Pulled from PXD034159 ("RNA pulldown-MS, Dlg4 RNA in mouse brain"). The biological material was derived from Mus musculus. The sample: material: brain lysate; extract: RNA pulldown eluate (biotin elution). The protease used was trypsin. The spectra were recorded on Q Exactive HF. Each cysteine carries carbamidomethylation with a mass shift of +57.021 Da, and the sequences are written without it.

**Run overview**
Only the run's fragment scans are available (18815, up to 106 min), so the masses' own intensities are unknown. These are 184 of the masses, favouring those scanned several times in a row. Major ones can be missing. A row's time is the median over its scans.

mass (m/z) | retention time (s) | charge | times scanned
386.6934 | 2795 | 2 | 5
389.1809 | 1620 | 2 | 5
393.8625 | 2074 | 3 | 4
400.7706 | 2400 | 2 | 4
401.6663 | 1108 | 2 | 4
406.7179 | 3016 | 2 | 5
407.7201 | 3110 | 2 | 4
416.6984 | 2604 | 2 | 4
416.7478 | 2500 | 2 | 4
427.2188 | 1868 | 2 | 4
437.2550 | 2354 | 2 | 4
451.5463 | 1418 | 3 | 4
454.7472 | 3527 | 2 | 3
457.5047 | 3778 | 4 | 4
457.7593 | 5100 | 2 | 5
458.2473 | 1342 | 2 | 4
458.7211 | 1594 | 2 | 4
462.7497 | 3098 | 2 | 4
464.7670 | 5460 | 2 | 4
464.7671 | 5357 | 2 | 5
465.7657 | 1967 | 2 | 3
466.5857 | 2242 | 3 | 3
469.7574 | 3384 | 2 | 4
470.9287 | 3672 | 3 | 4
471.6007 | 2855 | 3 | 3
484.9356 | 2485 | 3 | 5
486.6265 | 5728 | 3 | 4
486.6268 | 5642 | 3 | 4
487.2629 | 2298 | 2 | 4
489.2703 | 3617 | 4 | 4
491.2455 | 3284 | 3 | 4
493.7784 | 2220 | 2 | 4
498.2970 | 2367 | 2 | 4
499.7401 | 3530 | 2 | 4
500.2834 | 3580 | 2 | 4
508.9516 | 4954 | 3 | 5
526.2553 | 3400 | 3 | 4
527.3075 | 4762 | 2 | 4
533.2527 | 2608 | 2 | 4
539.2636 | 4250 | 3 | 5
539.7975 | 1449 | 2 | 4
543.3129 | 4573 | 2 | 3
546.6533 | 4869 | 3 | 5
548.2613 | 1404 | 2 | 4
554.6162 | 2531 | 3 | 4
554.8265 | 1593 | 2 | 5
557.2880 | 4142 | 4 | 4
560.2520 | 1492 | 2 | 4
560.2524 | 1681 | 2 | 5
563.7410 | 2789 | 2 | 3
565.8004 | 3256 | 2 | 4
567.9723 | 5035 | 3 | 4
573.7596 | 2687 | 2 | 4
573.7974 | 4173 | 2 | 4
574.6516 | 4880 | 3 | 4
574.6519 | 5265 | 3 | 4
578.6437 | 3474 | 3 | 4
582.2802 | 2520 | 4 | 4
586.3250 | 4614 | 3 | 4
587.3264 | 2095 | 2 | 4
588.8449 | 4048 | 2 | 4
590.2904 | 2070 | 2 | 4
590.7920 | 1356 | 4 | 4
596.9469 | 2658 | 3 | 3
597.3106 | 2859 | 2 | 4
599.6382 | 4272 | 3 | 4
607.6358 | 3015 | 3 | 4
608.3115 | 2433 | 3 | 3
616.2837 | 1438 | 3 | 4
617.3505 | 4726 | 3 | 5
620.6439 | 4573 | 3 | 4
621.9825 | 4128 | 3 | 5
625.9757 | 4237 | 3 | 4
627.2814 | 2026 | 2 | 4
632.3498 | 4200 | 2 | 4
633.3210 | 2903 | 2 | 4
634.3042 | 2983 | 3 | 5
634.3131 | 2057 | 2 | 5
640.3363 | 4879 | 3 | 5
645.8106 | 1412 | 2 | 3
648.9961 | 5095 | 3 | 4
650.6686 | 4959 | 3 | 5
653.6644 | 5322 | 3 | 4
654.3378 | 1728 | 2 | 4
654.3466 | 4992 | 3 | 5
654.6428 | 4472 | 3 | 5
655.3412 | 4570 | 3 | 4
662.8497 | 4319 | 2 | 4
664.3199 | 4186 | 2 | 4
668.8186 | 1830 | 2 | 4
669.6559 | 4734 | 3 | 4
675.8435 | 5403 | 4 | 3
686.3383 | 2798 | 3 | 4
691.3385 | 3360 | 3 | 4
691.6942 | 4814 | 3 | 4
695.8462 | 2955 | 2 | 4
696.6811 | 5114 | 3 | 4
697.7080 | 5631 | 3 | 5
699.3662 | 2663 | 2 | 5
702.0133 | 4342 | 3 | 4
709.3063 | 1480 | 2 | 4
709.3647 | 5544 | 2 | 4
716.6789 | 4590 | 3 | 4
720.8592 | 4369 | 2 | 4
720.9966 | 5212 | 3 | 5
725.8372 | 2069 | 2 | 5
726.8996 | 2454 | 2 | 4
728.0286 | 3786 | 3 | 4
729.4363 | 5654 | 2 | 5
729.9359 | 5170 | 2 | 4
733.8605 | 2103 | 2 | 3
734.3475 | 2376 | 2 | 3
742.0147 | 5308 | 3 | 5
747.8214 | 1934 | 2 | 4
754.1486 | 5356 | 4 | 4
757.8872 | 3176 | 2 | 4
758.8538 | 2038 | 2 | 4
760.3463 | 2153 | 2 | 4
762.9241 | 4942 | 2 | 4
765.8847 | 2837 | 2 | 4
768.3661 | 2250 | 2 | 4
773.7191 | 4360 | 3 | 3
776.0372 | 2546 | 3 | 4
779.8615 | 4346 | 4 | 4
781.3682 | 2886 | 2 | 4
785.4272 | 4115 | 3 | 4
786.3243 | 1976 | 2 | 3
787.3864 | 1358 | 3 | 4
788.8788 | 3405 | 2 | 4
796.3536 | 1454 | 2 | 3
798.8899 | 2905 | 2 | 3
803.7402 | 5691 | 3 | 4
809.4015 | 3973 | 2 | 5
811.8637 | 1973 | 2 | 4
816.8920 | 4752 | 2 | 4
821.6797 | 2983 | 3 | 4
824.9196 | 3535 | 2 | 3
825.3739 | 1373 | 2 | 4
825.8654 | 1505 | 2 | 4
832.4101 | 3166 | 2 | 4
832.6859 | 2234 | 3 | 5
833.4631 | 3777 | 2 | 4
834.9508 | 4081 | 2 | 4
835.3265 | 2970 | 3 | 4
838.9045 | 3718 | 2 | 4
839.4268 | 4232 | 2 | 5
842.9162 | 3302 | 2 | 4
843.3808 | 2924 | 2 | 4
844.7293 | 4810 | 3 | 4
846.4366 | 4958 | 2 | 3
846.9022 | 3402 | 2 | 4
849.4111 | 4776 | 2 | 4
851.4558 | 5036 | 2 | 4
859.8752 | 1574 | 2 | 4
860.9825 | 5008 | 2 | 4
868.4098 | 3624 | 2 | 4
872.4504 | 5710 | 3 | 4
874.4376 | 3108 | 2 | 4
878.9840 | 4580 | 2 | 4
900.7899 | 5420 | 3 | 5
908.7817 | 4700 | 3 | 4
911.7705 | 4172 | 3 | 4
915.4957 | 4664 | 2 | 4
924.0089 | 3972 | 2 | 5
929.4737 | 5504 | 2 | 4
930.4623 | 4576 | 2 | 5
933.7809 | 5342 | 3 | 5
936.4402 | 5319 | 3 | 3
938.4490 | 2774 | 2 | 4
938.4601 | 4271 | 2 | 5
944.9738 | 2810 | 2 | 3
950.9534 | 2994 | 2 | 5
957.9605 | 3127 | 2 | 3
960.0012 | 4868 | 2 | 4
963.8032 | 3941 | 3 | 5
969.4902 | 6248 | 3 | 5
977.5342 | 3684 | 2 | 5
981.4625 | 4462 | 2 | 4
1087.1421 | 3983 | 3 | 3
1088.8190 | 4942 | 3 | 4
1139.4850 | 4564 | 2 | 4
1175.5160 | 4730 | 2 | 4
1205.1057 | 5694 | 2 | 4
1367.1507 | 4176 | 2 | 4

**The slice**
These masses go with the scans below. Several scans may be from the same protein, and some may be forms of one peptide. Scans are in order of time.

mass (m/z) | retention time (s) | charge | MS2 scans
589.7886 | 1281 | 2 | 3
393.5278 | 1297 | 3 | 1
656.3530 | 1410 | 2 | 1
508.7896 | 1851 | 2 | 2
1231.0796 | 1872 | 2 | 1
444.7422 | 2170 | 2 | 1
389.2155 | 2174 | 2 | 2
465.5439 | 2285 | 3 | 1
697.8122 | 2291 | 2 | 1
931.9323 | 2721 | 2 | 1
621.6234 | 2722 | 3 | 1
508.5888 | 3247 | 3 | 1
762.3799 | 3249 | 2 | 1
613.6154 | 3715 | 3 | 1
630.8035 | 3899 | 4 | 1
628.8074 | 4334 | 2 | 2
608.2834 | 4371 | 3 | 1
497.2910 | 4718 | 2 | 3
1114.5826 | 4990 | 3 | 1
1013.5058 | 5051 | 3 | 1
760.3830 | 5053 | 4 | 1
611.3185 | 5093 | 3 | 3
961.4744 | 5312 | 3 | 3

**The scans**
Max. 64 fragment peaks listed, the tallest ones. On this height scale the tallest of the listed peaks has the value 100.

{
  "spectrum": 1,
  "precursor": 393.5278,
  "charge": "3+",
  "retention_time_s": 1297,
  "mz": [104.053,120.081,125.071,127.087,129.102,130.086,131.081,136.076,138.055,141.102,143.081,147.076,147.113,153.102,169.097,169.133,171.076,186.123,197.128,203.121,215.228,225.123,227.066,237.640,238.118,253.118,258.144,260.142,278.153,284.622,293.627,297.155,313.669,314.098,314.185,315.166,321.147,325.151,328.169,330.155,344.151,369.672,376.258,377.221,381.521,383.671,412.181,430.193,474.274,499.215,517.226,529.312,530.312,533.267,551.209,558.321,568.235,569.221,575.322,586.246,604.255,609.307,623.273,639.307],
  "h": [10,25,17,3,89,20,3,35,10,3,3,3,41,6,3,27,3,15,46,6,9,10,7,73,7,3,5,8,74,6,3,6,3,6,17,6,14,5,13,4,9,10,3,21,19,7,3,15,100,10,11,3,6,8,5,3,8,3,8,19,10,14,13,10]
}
Labelled peaks: 147.113 y1, 278.153 y2, 377.221 y3, 474.274 y4, 237.640 y4++, 575.322 y5, 186.123 b2, 315.166 b3, 430.193 b4, 517.226 b5, 604.255 b6, 129.102 y1-H2O, 130.086 y1-NH3, 260.142 y2-H2O, 169.097 b2-NH3, 297.155 b3-H2O, 412.181 b4-H2O, 499.215 b5-H2O, 586.246 b6-H2O, 293.627 b6-H2O++, 344.151 b7-H2O++, 169.133 PV-CO internal, 197.128 PV internal, 258.144 KE internal, 328.169 PVM internal, 104.053 imm M
Candidates:
  GKEDSSTPVMK: 99%

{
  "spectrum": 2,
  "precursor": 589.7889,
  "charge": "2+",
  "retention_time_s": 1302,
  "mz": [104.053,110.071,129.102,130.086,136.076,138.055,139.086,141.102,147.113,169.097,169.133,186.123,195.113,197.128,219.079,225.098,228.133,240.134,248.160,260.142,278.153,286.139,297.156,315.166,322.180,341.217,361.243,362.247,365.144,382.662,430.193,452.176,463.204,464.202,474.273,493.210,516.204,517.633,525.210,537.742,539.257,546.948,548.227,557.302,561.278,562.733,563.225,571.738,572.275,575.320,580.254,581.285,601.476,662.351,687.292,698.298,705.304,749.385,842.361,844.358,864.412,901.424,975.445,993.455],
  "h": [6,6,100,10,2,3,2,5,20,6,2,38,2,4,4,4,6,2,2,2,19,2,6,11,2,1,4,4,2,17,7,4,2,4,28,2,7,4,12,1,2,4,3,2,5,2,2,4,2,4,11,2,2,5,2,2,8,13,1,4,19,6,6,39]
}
Same neutral mass as scan 1, in a different charge state and at about the same time. Shared peaks include scan 1's b2, b3, b4, y1, y2, y4 and y5.
Labelled peaks: 147.113 y1, 278.153 y2, 474.273 y4, 575.320 y5, 662.351 y6, 749.385 y7, 864.412 y8, 993.455 y9, 561.278 y10++, 186.123 b2, 315.166 b3, 430.193 b4, 705.304 b7, 901.424 b9, 129.102 y1-H2O, 130.086 y1-NH3, 260.142 y2-H2O, 975.445 y9-H2O, 169.097 b2-NH3, 297.156 b3-H2O, 687.292 b7-H2O, 169.133 PV-CO internal, 197.128 PV internal, 286.139 STP internal, 104.053 imm M
Candidates:
  GKEDSSTPVMK: 99%

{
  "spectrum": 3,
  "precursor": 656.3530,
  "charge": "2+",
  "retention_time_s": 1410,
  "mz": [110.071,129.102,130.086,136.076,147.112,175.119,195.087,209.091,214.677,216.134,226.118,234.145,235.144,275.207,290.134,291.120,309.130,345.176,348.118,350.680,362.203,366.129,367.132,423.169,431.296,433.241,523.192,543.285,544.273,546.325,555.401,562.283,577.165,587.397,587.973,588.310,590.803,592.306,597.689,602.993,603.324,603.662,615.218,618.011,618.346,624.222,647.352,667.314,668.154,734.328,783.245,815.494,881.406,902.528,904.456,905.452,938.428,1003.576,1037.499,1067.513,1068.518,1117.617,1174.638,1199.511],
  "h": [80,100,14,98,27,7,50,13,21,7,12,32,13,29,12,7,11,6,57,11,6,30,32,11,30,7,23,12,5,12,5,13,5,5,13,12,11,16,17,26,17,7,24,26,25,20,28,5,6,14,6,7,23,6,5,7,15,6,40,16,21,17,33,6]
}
Labelled peaks: 147.112 y1, 275.207 y2, 431.296 y4, 546.325 y5, 815.494 y8, 902.528 y9, 1003.576 y10, 1117.617 y11, 1174.638 y12, 195.087 b2, 309.130 b3, 667.314 b7, 881.406 b9, 938.428 b10, 1037.499 b11, 129.102 y1-H2O, 130.086 y1-NH3, 291.120 b3-H2O, 647.352 prec-H2O++, 110.071 imm H
Candidates:
  HGNTSGLVDGVKK: 99%

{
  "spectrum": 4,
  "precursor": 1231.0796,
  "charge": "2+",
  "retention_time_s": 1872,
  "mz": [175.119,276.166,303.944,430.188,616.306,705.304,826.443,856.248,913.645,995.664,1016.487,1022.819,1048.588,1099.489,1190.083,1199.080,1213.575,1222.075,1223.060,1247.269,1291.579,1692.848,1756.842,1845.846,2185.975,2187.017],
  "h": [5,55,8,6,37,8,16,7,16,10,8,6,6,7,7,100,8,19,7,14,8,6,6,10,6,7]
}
Relative to scan 2, this peptide measures about 1282.58 Da heavier. The peaks in common include scan 2's b4 and b7. Shifted by that mass: scan 2's y4 to 1756.842 (y15 here).
Labelled peaks: 175.119 y1, 276.166 y2, 616.306 y5, 826.443 y7, 1756.842 y15, 1016.487 y18++, 430.188 b4, 705.304 b7, 1291.579 b12, 1845.846 b17, 2185.975 b20, 1692.848 y15-CH4SO, 1199.080 prec-CH4SO++, 1222.075 prec-H2O++
Candidates:
  GKEDSSTPVM[Oxidation]KDENTPIPQDTR: 90%

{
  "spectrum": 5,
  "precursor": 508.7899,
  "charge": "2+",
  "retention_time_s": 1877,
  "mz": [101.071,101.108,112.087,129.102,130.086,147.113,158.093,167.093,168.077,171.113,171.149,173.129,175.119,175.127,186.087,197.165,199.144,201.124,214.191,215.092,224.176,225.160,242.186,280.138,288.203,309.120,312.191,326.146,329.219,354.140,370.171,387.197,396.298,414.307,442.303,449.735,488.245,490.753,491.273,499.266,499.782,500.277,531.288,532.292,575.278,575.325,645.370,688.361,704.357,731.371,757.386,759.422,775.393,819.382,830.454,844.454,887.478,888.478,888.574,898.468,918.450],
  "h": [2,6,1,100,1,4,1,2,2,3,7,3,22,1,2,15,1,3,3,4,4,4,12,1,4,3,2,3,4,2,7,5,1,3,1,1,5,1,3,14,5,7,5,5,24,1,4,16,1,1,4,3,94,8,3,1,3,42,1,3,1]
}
Labelled peaks: 175.119 y1, 387.197 y3, 488.245 y4, 575.278 y5, 688.361 y6, 775.393 y7, 888.478 y8, 242.186 b2, 329.219 b3, 442.303 b4, 158.093 y1-NH3, 370.171 y3-NH3, 757.386 y7-H2O, 224.176 b2-H2O, 225.160 b2-NH3, 312.191 b3-NH3, 101.108 a1, 214.191 a2, 414.307 a4, 499.782 prec-H2O++, 500.277 prec-NH3++, 173.129 LS-CO internal, 201.124 LS internal, 112.087 imm R-NH3
Candidates:
  KLSISTPDR: 99%

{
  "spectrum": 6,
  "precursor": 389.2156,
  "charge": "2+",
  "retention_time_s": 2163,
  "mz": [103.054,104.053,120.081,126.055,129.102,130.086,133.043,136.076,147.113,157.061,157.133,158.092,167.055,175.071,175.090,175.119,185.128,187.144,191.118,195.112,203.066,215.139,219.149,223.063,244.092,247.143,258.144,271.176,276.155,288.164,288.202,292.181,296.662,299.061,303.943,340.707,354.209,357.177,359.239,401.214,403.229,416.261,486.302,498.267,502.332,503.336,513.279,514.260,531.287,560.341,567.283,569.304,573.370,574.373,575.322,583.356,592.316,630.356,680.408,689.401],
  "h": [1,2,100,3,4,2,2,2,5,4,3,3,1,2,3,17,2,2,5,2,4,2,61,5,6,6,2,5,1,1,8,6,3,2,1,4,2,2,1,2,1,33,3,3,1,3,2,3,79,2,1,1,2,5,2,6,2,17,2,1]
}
Labelled peaks: 175.119 y1, 288.202 y2, 359.239 y3, 416.261 y4, 531.287 y5, 630.356 y6, 247.143 b2, 158.092 y1-NH3, 271.176 y2-NH3, 513.279 y5-H2O, 514.260 y5-NH3, 219.149 a2, 157.133 AL-CO internal, 185.128 AL internal, 244.092 DGA internal, 357.177 DGAL internal, 120.081 imm F
Candidates:
  FVDGALR: 99%

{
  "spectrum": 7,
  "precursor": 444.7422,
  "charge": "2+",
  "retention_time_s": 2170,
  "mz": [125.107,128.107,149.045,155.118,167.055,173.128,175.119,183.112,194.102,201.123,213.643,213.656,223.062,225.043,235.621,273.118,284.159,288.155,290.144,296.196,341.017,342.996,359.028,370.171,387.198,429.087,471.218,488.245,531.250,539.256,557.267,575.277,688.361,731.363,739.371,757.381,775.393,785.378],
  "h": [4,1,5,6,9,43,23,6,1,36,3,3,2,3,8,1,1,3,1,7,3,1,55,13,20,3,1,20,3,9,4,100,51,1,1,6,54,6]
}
Against scan 5, this peptide measures about 128.10 Da lighter. Recurring here: scan 5's y1, y3, y4, y5, y6 and y7. Moved by the same mass: that scan's b3 to 201.123 (b2 here).
Labelled peaks: 175.119 y1, 290.144 y2, 387.198 y3, 488.245 y4, 575.277 y5, 688.361 y6, 775.393 y7, 201.123 b2, 273.118 y2-NH3, 370.171 y3-NH3, 471.218 y4-NH3, 235.621 y4-H2O++, 557.267 y5-H2O, 757.381 y7-H2O, 183.112 b2-H2O, 296.196 b3-H2O, 173.128 a2, 288.155 SIS internal
Candidates:
  LSISTPDR: 99%

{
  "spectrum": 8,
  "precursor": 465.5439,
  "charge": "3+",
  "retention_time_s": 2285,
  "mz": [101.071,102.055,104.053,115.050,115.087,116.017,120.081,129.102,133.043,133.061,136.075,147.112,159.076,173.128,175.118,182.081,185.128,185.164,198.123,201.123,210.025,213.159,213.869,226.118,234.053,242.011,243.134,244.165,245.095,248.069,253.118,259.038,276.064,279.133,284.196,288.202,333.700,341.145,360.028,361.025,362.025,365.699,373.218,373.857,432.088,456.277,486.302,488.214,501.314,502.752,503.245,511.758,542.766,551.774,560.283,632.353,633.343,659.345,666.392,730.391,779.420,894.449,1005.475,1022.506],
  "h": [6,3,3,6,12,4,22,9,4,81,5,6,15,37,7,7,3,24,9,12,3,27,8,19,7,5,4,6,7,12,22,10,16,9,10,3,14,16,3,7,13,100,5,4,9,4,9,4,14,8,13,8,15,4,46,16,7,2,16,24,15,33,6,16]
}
Labelled peaks: 147.112 y1, 244.165 y2, 501.314 y4, 632.353 y5, 779.420 y6, 894.449 y7, 1022.506 y8, 511.758 y8++, 560.283 y9++, 373.857 y9+++, 276.064 b2, 129.102 y1-H2O, 1005.475 y8-NH3, 502.752 y8-H2O++, 503.245 y8-NH3++, 551.774 y9-NH3++, 248.069 a2, 341.145 PQD internal, 488.214 PQDF internal, 101.071 imm Q, 104.053 imm M, 120.081 imm F, 133.043 imm C(cam)
Candidates:
  DCPQDFMTRPK: 99%

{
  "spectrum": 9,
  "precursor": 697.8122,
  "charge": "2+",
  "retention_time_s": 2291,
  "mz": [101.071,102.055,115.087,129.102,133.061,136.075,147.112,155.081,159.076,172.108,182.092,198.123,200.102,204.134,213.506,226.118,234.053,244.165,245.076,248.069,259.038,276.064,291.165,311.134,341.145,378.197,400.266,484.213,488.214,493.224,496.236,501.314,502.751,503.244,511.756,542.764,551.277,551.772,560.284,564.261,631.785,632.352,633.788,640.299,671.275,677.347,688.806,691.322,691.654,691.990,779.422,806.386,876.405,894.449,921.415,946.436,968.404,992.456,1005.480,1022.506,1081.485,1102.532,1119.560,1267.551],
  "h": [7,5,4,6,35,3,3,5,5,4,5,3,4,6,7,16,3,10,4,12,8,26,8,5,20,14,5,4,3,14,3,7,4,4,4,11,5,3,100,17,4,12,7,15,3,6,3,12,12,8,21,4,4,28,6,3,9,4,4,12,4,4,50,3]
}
The same neutral mass as scan 8, at another charge and at about the same time. Shared peaks include that scan's y2, y4, y5, y6, y7, y8, y8++ and y9++.
Labelled peaks: 147.112 y1, 244.165 y2, 400.266 y3, 501.314 y4, 632.352 y5, 779.422 y6, 894.449 y7, 1022.506 y8, 511.756 y8++, 1119.560 y9, 560.284 y9++, 640.299 y10++, 276.064 b2, 129.102 y1-H2O, 1005.480 y8-NH3, 502.751 y8-H2O++, 503.244 y8-NH3++, 1102.532 y9-NH3, 551.277 y9-H2O++, 551.772 y9-NH3++, 631.785 y10-NH3++, 248.069 a2, 688.806 prec-H2O++, 198.123 PQ-CO internal, 226.118 PQ internal, 341.145 PQD internal, 488.214 PQDF internal, 101.071 imm Q
Candidates:
  DCPQDFMTRPK: 99%

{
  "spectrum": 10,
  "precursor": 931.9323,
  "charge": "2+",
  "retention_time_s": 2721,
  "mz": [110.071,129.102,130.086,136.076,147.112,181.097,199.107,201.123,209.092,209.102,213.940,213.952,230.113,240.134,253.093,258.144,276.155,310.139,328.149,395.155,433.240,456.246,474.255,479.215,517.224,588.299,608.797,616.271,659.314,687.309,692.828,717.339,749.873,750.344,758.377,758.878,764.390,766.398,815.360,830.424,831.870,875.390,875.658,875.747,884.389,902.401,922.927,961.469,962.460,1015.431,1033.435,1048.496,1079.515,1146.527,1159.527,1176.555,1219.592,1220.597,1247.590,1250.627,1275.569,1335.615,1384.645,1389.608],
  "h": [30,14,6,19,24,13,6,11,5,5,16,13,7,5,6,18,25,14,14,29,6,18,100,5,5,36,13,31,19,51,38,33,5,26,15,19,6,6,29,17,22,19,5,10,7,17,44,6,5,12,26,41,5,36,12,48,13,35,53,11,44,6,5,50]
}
Labelled peaks: 147.112 y1, 276.155 y2, 474.255 y4, 588.299 y5, 717.339 y6, 830.424 y7, 961.469 y8, 1048.496 y9, 1176.555 y10, 1247.590 y11, 1384.645 y12, 692.828 y12++, 750.344 y13++, 831.870 y14++, 875.390 y15++, 201.123 b2, 479.215 b4, 616.271 b5, 687.309 b6, 815.360 b7, 902.401 b8, 1033.435 b9, 517.224 b9++, 1146.527 b10, 1275.569 b11, 1389.608 b12, 129.102 y1-H2O, 130.086 y1-NH3, 258.144 y2-H2O, 456.246 y4-H2O, 1159.527 y10-NH3, 884.389 b8-H2O, 1015.431 b9-H2O, 659.314 a6, 922.927 prec-H2O++, 181.097 PT-H2O internal, 199.107 PT internal, 209.102 HA internal, 253.093 DH internal, 310.139 PTE-H2O internal, 328.149 PTE internal, 110.071 imm H, 136.076 imm Y
Candidates:
  LSYDHAQSMIENPTEK: 99%

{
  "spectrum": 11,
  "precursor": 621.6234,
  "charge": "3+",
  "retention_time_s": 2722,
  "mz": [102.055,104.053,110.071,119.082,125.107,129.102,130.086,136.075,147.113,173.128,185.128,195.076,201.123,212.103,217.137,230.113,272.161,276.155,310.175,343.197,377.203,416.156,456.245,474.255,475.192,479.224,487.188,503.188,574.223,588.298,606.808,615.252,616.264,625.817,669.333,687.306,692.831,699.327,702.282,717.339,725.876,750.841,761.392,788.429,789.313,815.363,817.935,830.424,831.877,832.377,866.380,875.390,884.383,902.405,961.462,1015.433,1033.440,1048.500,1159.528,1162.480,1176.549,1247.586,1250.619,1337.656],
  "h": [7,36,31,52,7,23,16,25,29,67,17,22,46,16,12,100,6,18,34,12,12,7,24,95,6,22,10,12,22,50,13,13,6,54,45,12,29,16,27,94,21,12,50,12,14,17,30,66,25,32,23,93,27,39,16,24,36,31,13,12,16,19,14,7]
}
The same neutral mass as scan 10, in a different charge state and at about the same time. The peaks in common include scan 10's y7, y8, y9, y10, y11, y12++, y14++ and y15++.
Labelled peaks: 147.113 y1, 276.155 y2, 377.203 y3, 474.255 y4, 588.298 y5, 717.339 y6, 830.424 y7, 961.462 y8, 1048.500 y9, 1176.549 y10, 1247.586 y11, 692.831 y12++, 831.877 y14++, 875.390 y15++, 201.123 b2, 616.264 b5, 687.306 b6, 815.363 b7, 902.405 b8, 1033.440 b9, 129.102 y1-H2O, 130.086 y1-NH3, 456.245 y4-H2O, 699.327 y6-H2O, 1159.528 y10-NH3, 866.380 y15-H2O++, 884.383 b8-H2O, 1015.433 b9-H2O, 173.128 a2, 212.103 NP internal, 416.156 YDH internal, 503.188 SYDH internal, 102.055 imm E, 104.053 imm M, 110.071 imm H, 136.075 imm Y, 832.377 y14++ M+1
Candidates:
  LSYDHAQSMIENPTEK: 99%

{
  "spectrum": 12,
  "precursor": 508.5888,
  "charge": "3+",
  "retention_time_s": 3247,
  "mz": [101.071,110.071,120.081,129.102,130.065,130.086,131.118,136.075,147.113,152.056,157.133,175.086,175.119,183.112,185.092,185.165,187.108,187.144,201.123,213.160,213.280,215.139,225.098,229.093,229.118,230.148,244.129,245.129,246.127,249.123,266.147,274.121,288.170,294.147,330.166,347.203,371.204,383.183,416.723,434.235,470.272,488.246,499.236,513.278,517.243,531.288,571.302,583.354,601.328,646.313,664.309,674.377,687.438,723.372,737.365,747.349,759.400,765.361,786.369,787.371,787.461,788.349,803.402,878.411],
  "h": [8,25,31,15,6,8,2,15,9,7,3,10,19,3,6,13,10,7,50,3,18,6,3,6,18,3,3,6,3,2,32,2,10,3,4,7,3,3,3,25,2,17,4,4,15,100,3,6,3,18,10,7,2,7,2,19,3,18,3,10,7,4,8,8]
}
Labelled peaks: 175.119 y1, 347.203 y3, 434.235 y4, 531.288 y5, 266.147 y5++, 646.313 y6, 759.400 y7, 244.129 b2, 517.243 b4, 664.309 b5, 765.361 b6, 383.183 b6++, 513.278 y5-H2O, 499.236 b4-H2O, 747.349 b6-H2O, 737.365 a6, 185.092 PS internal, 187.144 TI-CO internal, 201.123 ID-CO internal, 215.139 TI internal, 229.118 ID internal, 246.127 CI-CO internal, 249.123 FT internal, 274.121 CI internal, 330.166 TID internal, 120.081 imm F
Candidates:
  KDCIFTIDPSTAR: 99%

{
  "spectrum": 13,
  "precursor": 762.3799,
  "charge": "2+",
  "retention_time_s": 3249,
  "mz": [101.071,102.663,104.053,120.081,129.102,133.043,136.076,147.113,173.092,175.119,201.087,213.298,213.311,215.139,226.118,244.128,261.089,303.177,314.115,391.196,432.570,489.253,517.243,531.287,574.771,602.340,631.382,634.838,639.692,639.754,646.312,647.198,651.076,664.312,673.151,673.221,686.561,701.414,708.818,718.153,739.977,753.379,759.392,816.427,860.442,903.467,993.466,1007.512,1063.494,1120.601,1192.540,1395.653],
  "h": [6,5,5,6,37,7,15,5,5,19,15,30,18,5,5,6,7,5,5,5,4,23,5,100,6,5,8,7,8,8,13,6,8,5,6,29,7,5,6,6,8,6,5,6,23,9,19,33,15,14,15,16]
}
Same neutral mass as scan 12, in a different charge state and at about the same time. Shared peaks include scan 12's b2, b4, b5, y1, y5, y6 and y7.
Labelled peaks: 175.119 y1, 531.287 y5, 646.312 y6, 759.392 y7, 860.442 y8, 1007.512 y9, 1120.601 y10, 1395.653 y12, 244.128 b2, 517.243 b4, 664.312 b5, 993.466 b8, 226.118 b2-H2O, 753.379 prec-H2O++, 173.092 TA internal, 215.139 TI internal, 120.081 imm F, 133.043 imm C(cam)
Candidates:
  KDCIFTIDPSTAR: 99%
Likely interfering peptide: EAMECSDVIWQR [z=2] - 201.087 b2, 303.177 y2, 489.253 y3, 602.340 y4, 903.467 y7, 1063.494 y8, 1192.540 y9

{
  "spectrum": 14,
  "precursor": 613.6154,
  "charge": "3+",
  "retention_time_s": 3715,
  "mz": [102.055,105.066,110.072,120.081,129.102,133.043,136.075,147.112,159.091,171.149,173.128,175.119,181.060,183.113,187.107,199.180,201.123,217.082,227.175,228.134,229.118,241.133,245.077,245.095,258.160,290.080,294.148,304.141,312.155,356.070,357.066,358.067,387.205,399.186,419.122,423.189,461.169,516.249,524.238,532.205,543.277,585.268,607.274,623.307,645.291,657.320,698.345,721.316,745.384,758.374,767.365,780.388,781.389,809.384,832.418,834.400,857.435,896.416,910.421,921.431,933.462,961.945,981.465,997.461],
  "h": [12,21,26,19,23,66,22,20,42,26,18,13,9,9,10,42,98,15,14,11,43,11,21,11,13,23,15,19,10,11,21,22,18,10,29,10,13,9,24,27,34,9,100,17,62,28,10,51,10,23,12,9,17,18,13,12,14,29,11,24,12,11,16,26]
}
Labelled peaks: 147.112 y1, 607.274 y5, 304.141 y5++, 721.316 y6, 834.400 y7, 921.431 y8, 227.175 b2, 387.205 b3, 516.249 b4, 645.291 b5, 758.374 b6, 129.102 y1-H2O, 543.277 y5-CH4SO, 657.320 y6-CH4SO, 857.435 y8-CH4SO, 199.180 a2, 419.122 CEE internal, 461.169 PM[Oxidation]TD internal, 532.205 LCEE internal, 102.055 imm E, 133.043 imm C(cam)
Candidates:
  LLCEELCSLNPM[Oxidation]TDK: 99%

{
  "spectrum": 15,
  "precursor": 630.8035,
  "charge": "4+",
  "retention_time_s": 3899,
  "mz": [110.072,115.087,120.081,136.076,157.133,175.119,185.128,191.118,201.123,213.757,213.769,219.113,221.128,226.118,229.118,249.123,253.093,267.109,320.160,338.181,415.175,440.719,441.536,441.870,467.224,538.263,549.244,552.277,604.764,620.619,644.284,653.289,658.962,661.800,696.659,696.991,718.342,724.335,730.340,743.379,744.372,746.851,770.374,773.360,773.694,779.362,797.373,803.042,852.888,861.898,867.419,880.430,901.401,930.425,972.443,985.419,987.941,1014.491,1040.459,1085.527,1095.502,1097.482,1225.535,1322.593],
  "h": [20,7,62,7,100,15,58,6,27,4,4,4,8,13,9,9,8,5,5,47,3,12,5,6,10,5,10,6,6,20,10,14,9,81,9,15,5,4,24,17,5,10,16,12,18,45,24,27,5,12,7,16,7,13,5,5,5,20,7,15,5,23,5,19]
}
Labelled peaks: 175.119 y1, 338.181 y2, 467.224 y3, 880.430 y6, 440.719 y6++, 1040.459 y7, 1097.482 y8, 549.244 y8++, 1225.535 y9, 1322.593 y10, 661.800 y10++, 441.536 y10+++, 718.342 y11++, 746.851 y12++, 797.373 y13++, 861.898 y14++, 930.425 y15++, 620.619 y15+++, 987.941 y16++, 658.962 y16+++, 696.659 y17+++, 730.340 y18+++, 779.362 y19+++, 803.042 y20+++, 185.128 b2, 1085.527 b10, 604.764 y9-NH3++, 653.289 y10-NH3++, 852.888 y14-H2O++, 157.133 a2, 191.118 AF-CO internal, 201.123 LD-CO internal, 219.113 AF internal, 221.128 FT-CO internal, 226.118 PQ internal, 229.118 LD internal, 249.123 FT internal, 253.093 DH internal, 267.109 HE internal, 320.160 AFT internal, 110.072 imm H, 120.081 imm F, 136.076 imm Y, 441.870 y10+++ M+1, 696.991 y17+++ M+1
Candidates:
  LAFTLDHETGLPQGCHIYEYR: 99%

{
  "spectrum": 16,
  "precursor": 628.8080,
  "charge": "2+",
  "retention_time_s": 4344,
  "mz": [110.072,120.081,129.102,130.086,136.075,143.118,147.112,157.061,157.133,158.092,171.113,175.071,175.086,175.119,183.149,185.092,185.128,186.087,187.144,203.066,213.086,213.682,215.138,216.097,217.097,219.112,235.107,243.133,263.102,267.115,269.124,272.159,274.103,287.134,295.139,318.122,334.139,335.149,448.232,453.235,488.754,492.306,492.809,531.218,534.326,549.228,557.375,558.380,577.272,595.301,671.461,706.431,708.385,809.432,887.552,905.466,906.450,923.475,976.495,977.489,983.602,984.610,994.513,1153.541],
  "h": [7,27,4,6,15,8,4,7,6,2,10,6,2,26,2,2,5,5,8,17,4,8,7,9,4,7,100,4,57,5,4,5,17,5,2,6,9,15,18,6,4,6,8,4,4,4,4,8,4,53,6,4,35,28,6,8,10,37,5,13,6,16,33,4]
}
Labelled peaks: 175.119 y1, 335.149 y2, 448.232 y3, 595.301 y4, 708.385 y5, 809.432 y6, 923.475 y7, 994.513 y8, 263.102 b2, 334.139 b3, 549.228 b5, 158.092 y1-NH3, 318.122 y2-NH3, 905.466 y7-H2O, 906.450 y7-NH3, 453.235 y7-H2O++, 976.495 y8-H2O, 977.489 y8-NH3, 488.754 y8-H2O++, 531.218 b5-H2O, 235.107 a2, 186.087 AN internal, 187.144 TL-CO internal, 215.138 TL internal, 216.097 NT internal, 219.112 FA internal, 269.124 ANT-H2O internal, 287.134 ANT internal, 120.081 imm F
Candidates:
  DFANTLFICR: 99%

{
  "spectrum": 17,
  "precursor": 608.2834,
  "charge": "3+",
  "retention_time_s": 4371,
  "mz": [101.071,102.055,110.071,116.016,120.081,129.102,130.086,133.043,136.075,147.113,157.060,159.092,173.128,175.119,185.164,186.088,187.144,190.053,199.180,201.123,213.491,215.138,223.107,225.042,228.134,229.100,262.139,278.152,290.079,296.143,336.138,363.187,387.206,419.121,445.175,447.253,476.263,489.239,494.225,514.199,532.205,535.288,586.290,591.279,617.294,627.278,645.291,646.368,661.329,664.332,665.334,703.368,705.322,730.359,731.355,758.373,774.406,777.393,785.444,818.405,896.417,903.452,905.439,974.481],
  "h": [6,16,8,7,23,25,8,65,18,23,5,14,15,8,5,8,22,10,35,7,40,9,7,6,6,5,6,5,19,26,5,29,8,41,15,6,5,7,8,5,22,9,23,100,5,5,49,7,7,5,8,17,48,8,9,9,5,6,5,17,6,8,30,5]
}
Against scan 14, this peptide measures about 16.00 Da lighter. The peaks in common include that scan's b3, b5, b6 and y1. Shifted by that mass, divided by the ion's charge: scan 14's y5 to 591.279, y5++ to 296.143, y6 to 705.322, y7 to 818.405, y8 to 905.439.
Labelled peaks: 147.113 y1, 262.139 y2, 363.187 y3, 494.225 y4, 591.279 y5, 296.143 y5++, 705.322 y6, 818.405 y7, 905.439 y8, 387.206 b3, 645.291 b5, 758.373 b6, 129.102 y1-H2O, 130.086 y1-NH3, 627.278 b5-H2O, 199.180 a2, 617.294 a5, 173.128 SL-CO internal, 201.123 SL internal, 228.134 LN internal, 229.100 PM internal, 290.079 CE internal, 419.121 CEE internal, 445.175 PMTD internal, 532.205 LCEE internal, 102.055 imm E, 133.043 imm C(cam)
Candidates:
  LLCEELCSLNPMTDK: 99%

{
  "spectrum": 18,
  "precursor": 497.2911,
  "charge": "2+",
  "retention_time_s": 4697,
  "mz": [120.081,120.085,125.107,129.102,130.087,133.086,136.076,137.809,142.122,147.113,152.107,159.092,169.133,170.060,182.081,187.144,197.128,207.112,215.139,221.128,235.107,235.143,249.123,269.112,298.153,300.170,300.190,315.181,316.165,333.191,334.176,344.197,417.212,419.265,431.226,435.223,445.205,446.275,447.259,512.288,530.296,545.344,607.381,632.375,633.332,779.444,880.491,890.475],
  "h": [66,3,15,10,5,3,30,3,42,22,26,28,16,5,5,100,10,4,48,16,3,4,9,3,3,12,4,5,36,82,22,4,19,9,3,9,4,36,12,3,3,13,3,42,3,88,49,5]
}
Labelled peaks: 147.113 y1, 333.191 y2, 446.275 y3, 545.344 y4, 632.375 y5, 779.444 y6, 880.491 y7, 215.139 b2, 129.102 y1-H2O, 130.087 y1-NH3, 315.181 y2-H2O, 316.165 y2-NH3, 197.128 b2-H2O, 344.197 b3-H2O, 431.226 b4-H2O, 530.296 b5-H2O, 187.144 a2, 207.112 FS-CO internal, 221.128 TF-CO internal, 235.107 FS internal, 249.123 TF internal, 300.170 IW internal, 300.190 SVI internal, 334.176 FSV internal, 435.223 TFSV internal, 447.259 FSVI internal, 120.081 imm F, 159.092 imm W
Candidates:
  LTFSVIWK: 99%

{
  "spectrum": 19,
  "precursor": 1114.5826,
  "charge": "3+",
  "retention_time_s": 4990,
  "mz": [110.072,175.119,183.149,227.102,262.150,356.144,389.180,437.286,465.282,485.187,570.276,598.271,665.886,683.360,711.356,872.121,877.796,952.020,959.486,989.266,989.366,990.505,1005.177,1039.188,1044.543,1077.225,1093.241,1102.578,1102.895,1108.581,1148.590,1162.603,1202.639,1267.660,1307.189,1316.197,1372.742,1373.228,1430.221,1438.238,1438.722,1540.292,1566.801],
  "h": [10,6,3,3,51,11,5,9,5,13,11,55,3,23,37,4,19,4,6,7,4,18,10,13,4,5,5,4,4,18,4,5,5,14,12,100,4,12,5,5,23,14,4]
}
Labelled peaks: 665.886 y12++, 1162.603 y21++, 1267.660 y23++, 1316.197 y24++, 1372.742 y25++, 1044.543 y28+++, 598.271 b5, 711.356 b6, 1202.639 b11, 1307.189 y24-H2O++, 183.149 a2, 570.276 a5, 683.360 a6, 1108.581 prec-H2O+++, 227.102 PE internal, 356.144 PEE internal, 485.187 PEEE internal, 110.072 imm H
Candidates:
  IPEEELPPISPEHSVEEVHQAVLNLHSIAK: 60%

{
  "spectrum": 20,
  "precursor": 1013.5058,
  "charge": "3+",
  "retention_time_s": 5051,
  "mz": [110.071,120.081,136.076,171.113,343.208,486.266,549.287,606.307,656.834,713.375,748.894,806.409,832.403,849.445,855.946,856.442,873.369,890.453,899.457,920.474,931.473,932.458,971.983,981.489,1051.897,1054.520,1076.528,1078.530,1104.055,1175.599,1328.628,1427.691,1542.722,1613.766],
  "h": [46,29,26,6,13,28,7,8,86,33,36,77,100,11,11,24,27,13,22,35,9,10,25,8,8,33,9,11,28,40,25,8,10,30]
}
Labelled peaks: 549.287 y5, 606.307 y6, 832.403 y8, 931.473 y9, 1078.530 y10, 1328.628 y12, 1427.691 y13, 1542.722 y14, 1613.766 y15, 932.458 y17++, 486.266 b4, 1076.528 b10, 1175.599 b11, 656.834 b12++, 713.375 b13++, 748.894 b14++, 806.409 b15++, 855.946 b16++, 899.457 b17++, 1054.520 b19++, 1104.055 b20++, 890.453 b17-H2O++, 971.983 b18-H2O++, 110.071 imm H, 120.081 imm F, 136.076 imm Y
Candidates:
  RLTDGTFEVGVHIADVSYFVPEGSSLDK: 99%

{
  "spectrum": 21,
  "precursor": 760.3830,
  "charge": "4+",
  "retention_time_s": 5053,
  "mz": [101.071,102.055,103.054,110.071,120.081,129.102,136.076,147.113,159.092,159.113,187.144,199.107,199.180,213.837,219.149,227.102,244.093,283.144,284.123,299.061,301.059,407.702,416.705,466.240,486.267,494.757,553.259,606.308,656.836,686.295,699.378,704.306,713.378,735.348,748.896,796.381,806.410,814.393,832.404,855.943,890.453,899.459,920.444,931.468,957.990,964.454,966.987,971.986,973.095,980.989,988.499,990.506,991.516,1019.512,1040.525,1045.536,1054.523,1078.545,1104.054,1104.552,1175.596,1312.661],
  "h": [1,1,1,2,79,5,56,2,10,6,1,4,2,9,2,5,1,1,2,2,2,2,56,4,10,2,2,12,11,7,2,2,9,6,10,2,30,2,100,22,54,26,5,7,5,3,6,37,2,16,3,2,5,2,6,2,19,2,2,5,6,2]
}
Same neutral mass as scan 20, in a different charge state and at about the same time. Shared peaks include that scan's b16++, b17++, b19++, b20++, y6, y8, y9 and y10.
Labelled peaks: 147.113 y1, 606.308 y6, 735.348 y7, 832.404 y8, 416.705 y8++, 931.468 y9, 466.240 y9++, 1078.545 y10, 486.267 b4, 920.444 b8, 1019.512 b9, 1175.596 b11, 1312.661 b12, 656.836 b12++, 713.378 b13++, 748.896 b14++, 806.410 b15++, 855.943 b16++, 899.459 b17++, 980.989 b18++, 1054.523 b19++, 1104.054 b20++, 129.102 y1-H2O, 814.393 y8-H2O, 407.702 y8-H2O++, 890.453 b17-H2O++, 971.986 b18-H2O++, 991.516 a9, 199.107 PE-CO internal, 227.102 PE internal, 284.123 PEG internal, 102.055 imm E, 110.071 imm H, 120.081 imm F, 136.076 imm Y, 1104.552 b20++ M+1
Candidates:
  RLTDGTFEVGVHIADVSYFVPEGSSLDK: 99%

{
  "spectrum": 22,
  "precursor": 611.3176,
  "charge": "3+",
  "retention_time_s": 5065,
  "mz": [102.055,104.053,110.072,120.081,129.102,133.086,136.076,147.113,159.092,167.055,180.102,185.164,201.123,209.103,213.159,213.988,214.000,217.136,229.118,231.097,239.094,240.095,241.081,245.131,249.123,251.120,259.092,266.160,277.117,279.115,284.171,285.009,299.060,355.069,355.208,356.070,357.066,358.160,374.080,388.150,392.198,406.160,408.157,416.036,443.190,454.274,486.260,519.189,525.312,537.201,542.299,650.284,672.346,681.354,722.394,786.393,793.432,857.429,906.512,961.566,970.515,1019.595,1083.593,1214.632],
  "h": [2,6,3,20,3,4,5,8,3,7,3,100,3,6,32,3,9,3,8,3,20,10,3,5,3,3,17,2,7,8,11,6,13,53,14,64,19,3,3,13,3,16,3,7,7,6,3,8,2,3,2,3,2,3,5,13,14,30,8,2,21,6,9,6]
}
Labelled peaks: 147.113 y1, 284.171 y2, 355.208 y3, 454.274 y4, 525.312 y5, 672.346 y6, 786.393 y7, 857.429 y8, 970.515 y9, 1083.593 y10, 542.299 y10++, 1214.632 y11, 681.354 y12++, 213.159 b2, 129.102 y1-H2O, 266.160 y2-H2O, 722.394 y7-CH4SO, 793.432 y8-CH4SO, 906.512 y9-CH4SO, 1019.595 y10-CH4SO, 185.164 a2, 201.123 VE-CO internal, 209.103 AH internal, 217.136 ML-CO internal, 229.118 VE internal, 231.097 EE-CO internal, 241.081 EE-H2O internal, 245.131 ML internal, 249.123 EF-CO internal, 251.120 FM-CO internal, 259.092 EE internal, 277.117 EF internal, 279.115 FM internal, 358.160 VEE internal, 388.150 EEF-H2O internal, 392.198 FML internal, 406.160 EEF internal, 408.157 EFM internal, 537.201 EEFM internal, 102.055 imm E, 104.053 imm M, 110.072 imm H, 120.081 imm F
Candidates:
  LVEEFMLLANM[Oxidation]AVAHK: 99%

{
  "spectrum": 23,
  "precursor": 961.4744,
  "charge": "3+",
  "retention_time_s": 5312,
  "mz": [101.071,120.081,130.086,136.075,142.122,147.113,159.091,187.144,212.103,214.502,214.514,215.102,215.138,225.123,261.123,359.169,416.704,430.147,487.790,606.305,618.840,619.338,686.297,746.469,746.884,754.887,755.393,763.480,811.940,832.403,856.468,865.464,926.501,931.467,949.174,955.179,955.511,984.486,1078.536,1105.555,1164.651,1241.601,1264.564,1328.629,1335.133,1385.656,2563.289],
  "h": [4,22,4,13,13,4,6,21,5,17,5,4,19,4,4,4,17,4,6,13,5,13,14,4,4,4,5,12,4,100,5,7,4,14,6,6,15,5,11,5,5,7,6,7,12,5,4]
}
Relative to scan 20, the neutral mass is about 156.09 Da lighter. Recurring here: that scan's y6, y8, y9, y10 and y12.
Labelled peaks: 147.113 y1, 606.305 y6, 832.403 y8, 416.704 y8++, 931.467 y9, 1078.536 y10, 1241.601 y11, 1328.629 y12, 215.138 b2, 130.086 y1-NH3, 359.169 y7-H2O++, 187.144 a2, 215.102 DV internal, 120.081 imm F, 136.075 imm Y
Candidates:
  LTDGTFEVGVHIADVSYFVPEGSSLDK: 90%

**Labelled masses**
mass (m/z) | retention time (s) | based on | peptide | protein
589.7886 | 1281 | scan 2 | GKEDSSTPVMK | Dis3l2
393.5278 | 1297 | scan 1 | GKEDSSTPVMK | Dis3l2
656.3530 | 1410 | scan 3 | HGNTSGLVDGVKK | Dis3l2
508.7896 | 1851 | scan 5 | KLSISTPDR | Dis3l2
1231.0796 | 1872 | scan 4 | GKEDSSTPVM[Oxidation]KDENTPIPQDTR | Dis3l2
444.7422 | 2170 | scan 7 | LSISTPDR | Dis3l2
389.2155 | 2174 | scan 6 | FVDGALR | Dis3l2
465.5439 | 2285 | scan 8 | DCPQDFMTRPK | Dis3l2
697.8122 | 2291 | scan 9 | DCPQDFMTRPK | Dis3l2
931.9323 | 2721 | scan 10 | LSYDHAQSMIENPTEK | Dis3l2
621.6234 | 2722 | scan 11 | LSYDHAQSMIENPTEK | Dis3l2
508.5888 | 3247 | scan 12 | KDCIFTIDPSTAR | Dis3l2
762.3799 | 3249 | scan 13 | KDCIFTIDPSTAR | Dis3l2
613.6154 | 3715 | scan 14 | LLCEELCSLNPM[Oxidation]TDK | Dis3l2
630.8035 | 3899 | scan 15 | LAFTLDHETGLPQGCHIYEYR | Dis3l2
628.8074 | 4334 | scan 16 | DFANTLFICR | Dis3l2
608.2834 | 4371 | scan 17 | LLCEELCSLNPMTDK | Dis3l2
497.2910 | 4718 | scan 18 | LTFSVIWK | Dis3l2
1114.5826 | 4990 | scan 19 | IPEEELPPISPEHSVEEVHQAVLNLHSIAK (uncertain) | Dis3l2, if the peptide is right
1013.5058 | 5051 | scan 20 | RLTDGTFEVGVHIADVSYFVPEGSSLDK | Dis3l2
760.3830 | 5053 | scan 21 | RLTDGTFEVGVHIADVSYFVPEGSSLDK | Dis3l2
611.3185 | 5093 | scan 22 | LVEEFMLLANM[Oxidation]AVAHK | Dis3l2
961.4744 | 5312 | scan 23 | LTDGTFEVGVHIADVSYFVPEGSSLDK | Dis3l2

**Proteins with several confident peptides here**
- Scans 1, 2, 3, 4, 5, 6, 7, 8, 9, 10, 11, 12, 13, 14, 15, 16, 17, 18, 20, 21, 22 and 23: 16 peptides of DIS3-like exonuclease 2 (Dis3l2, Q8CI75). These scans cover residues 178-220, 282-302, 374-386, 396-423, 445-467, 490-505, 542-548, 554-574 and 579-594 of its 870 residues. Scan 19 may belong here too.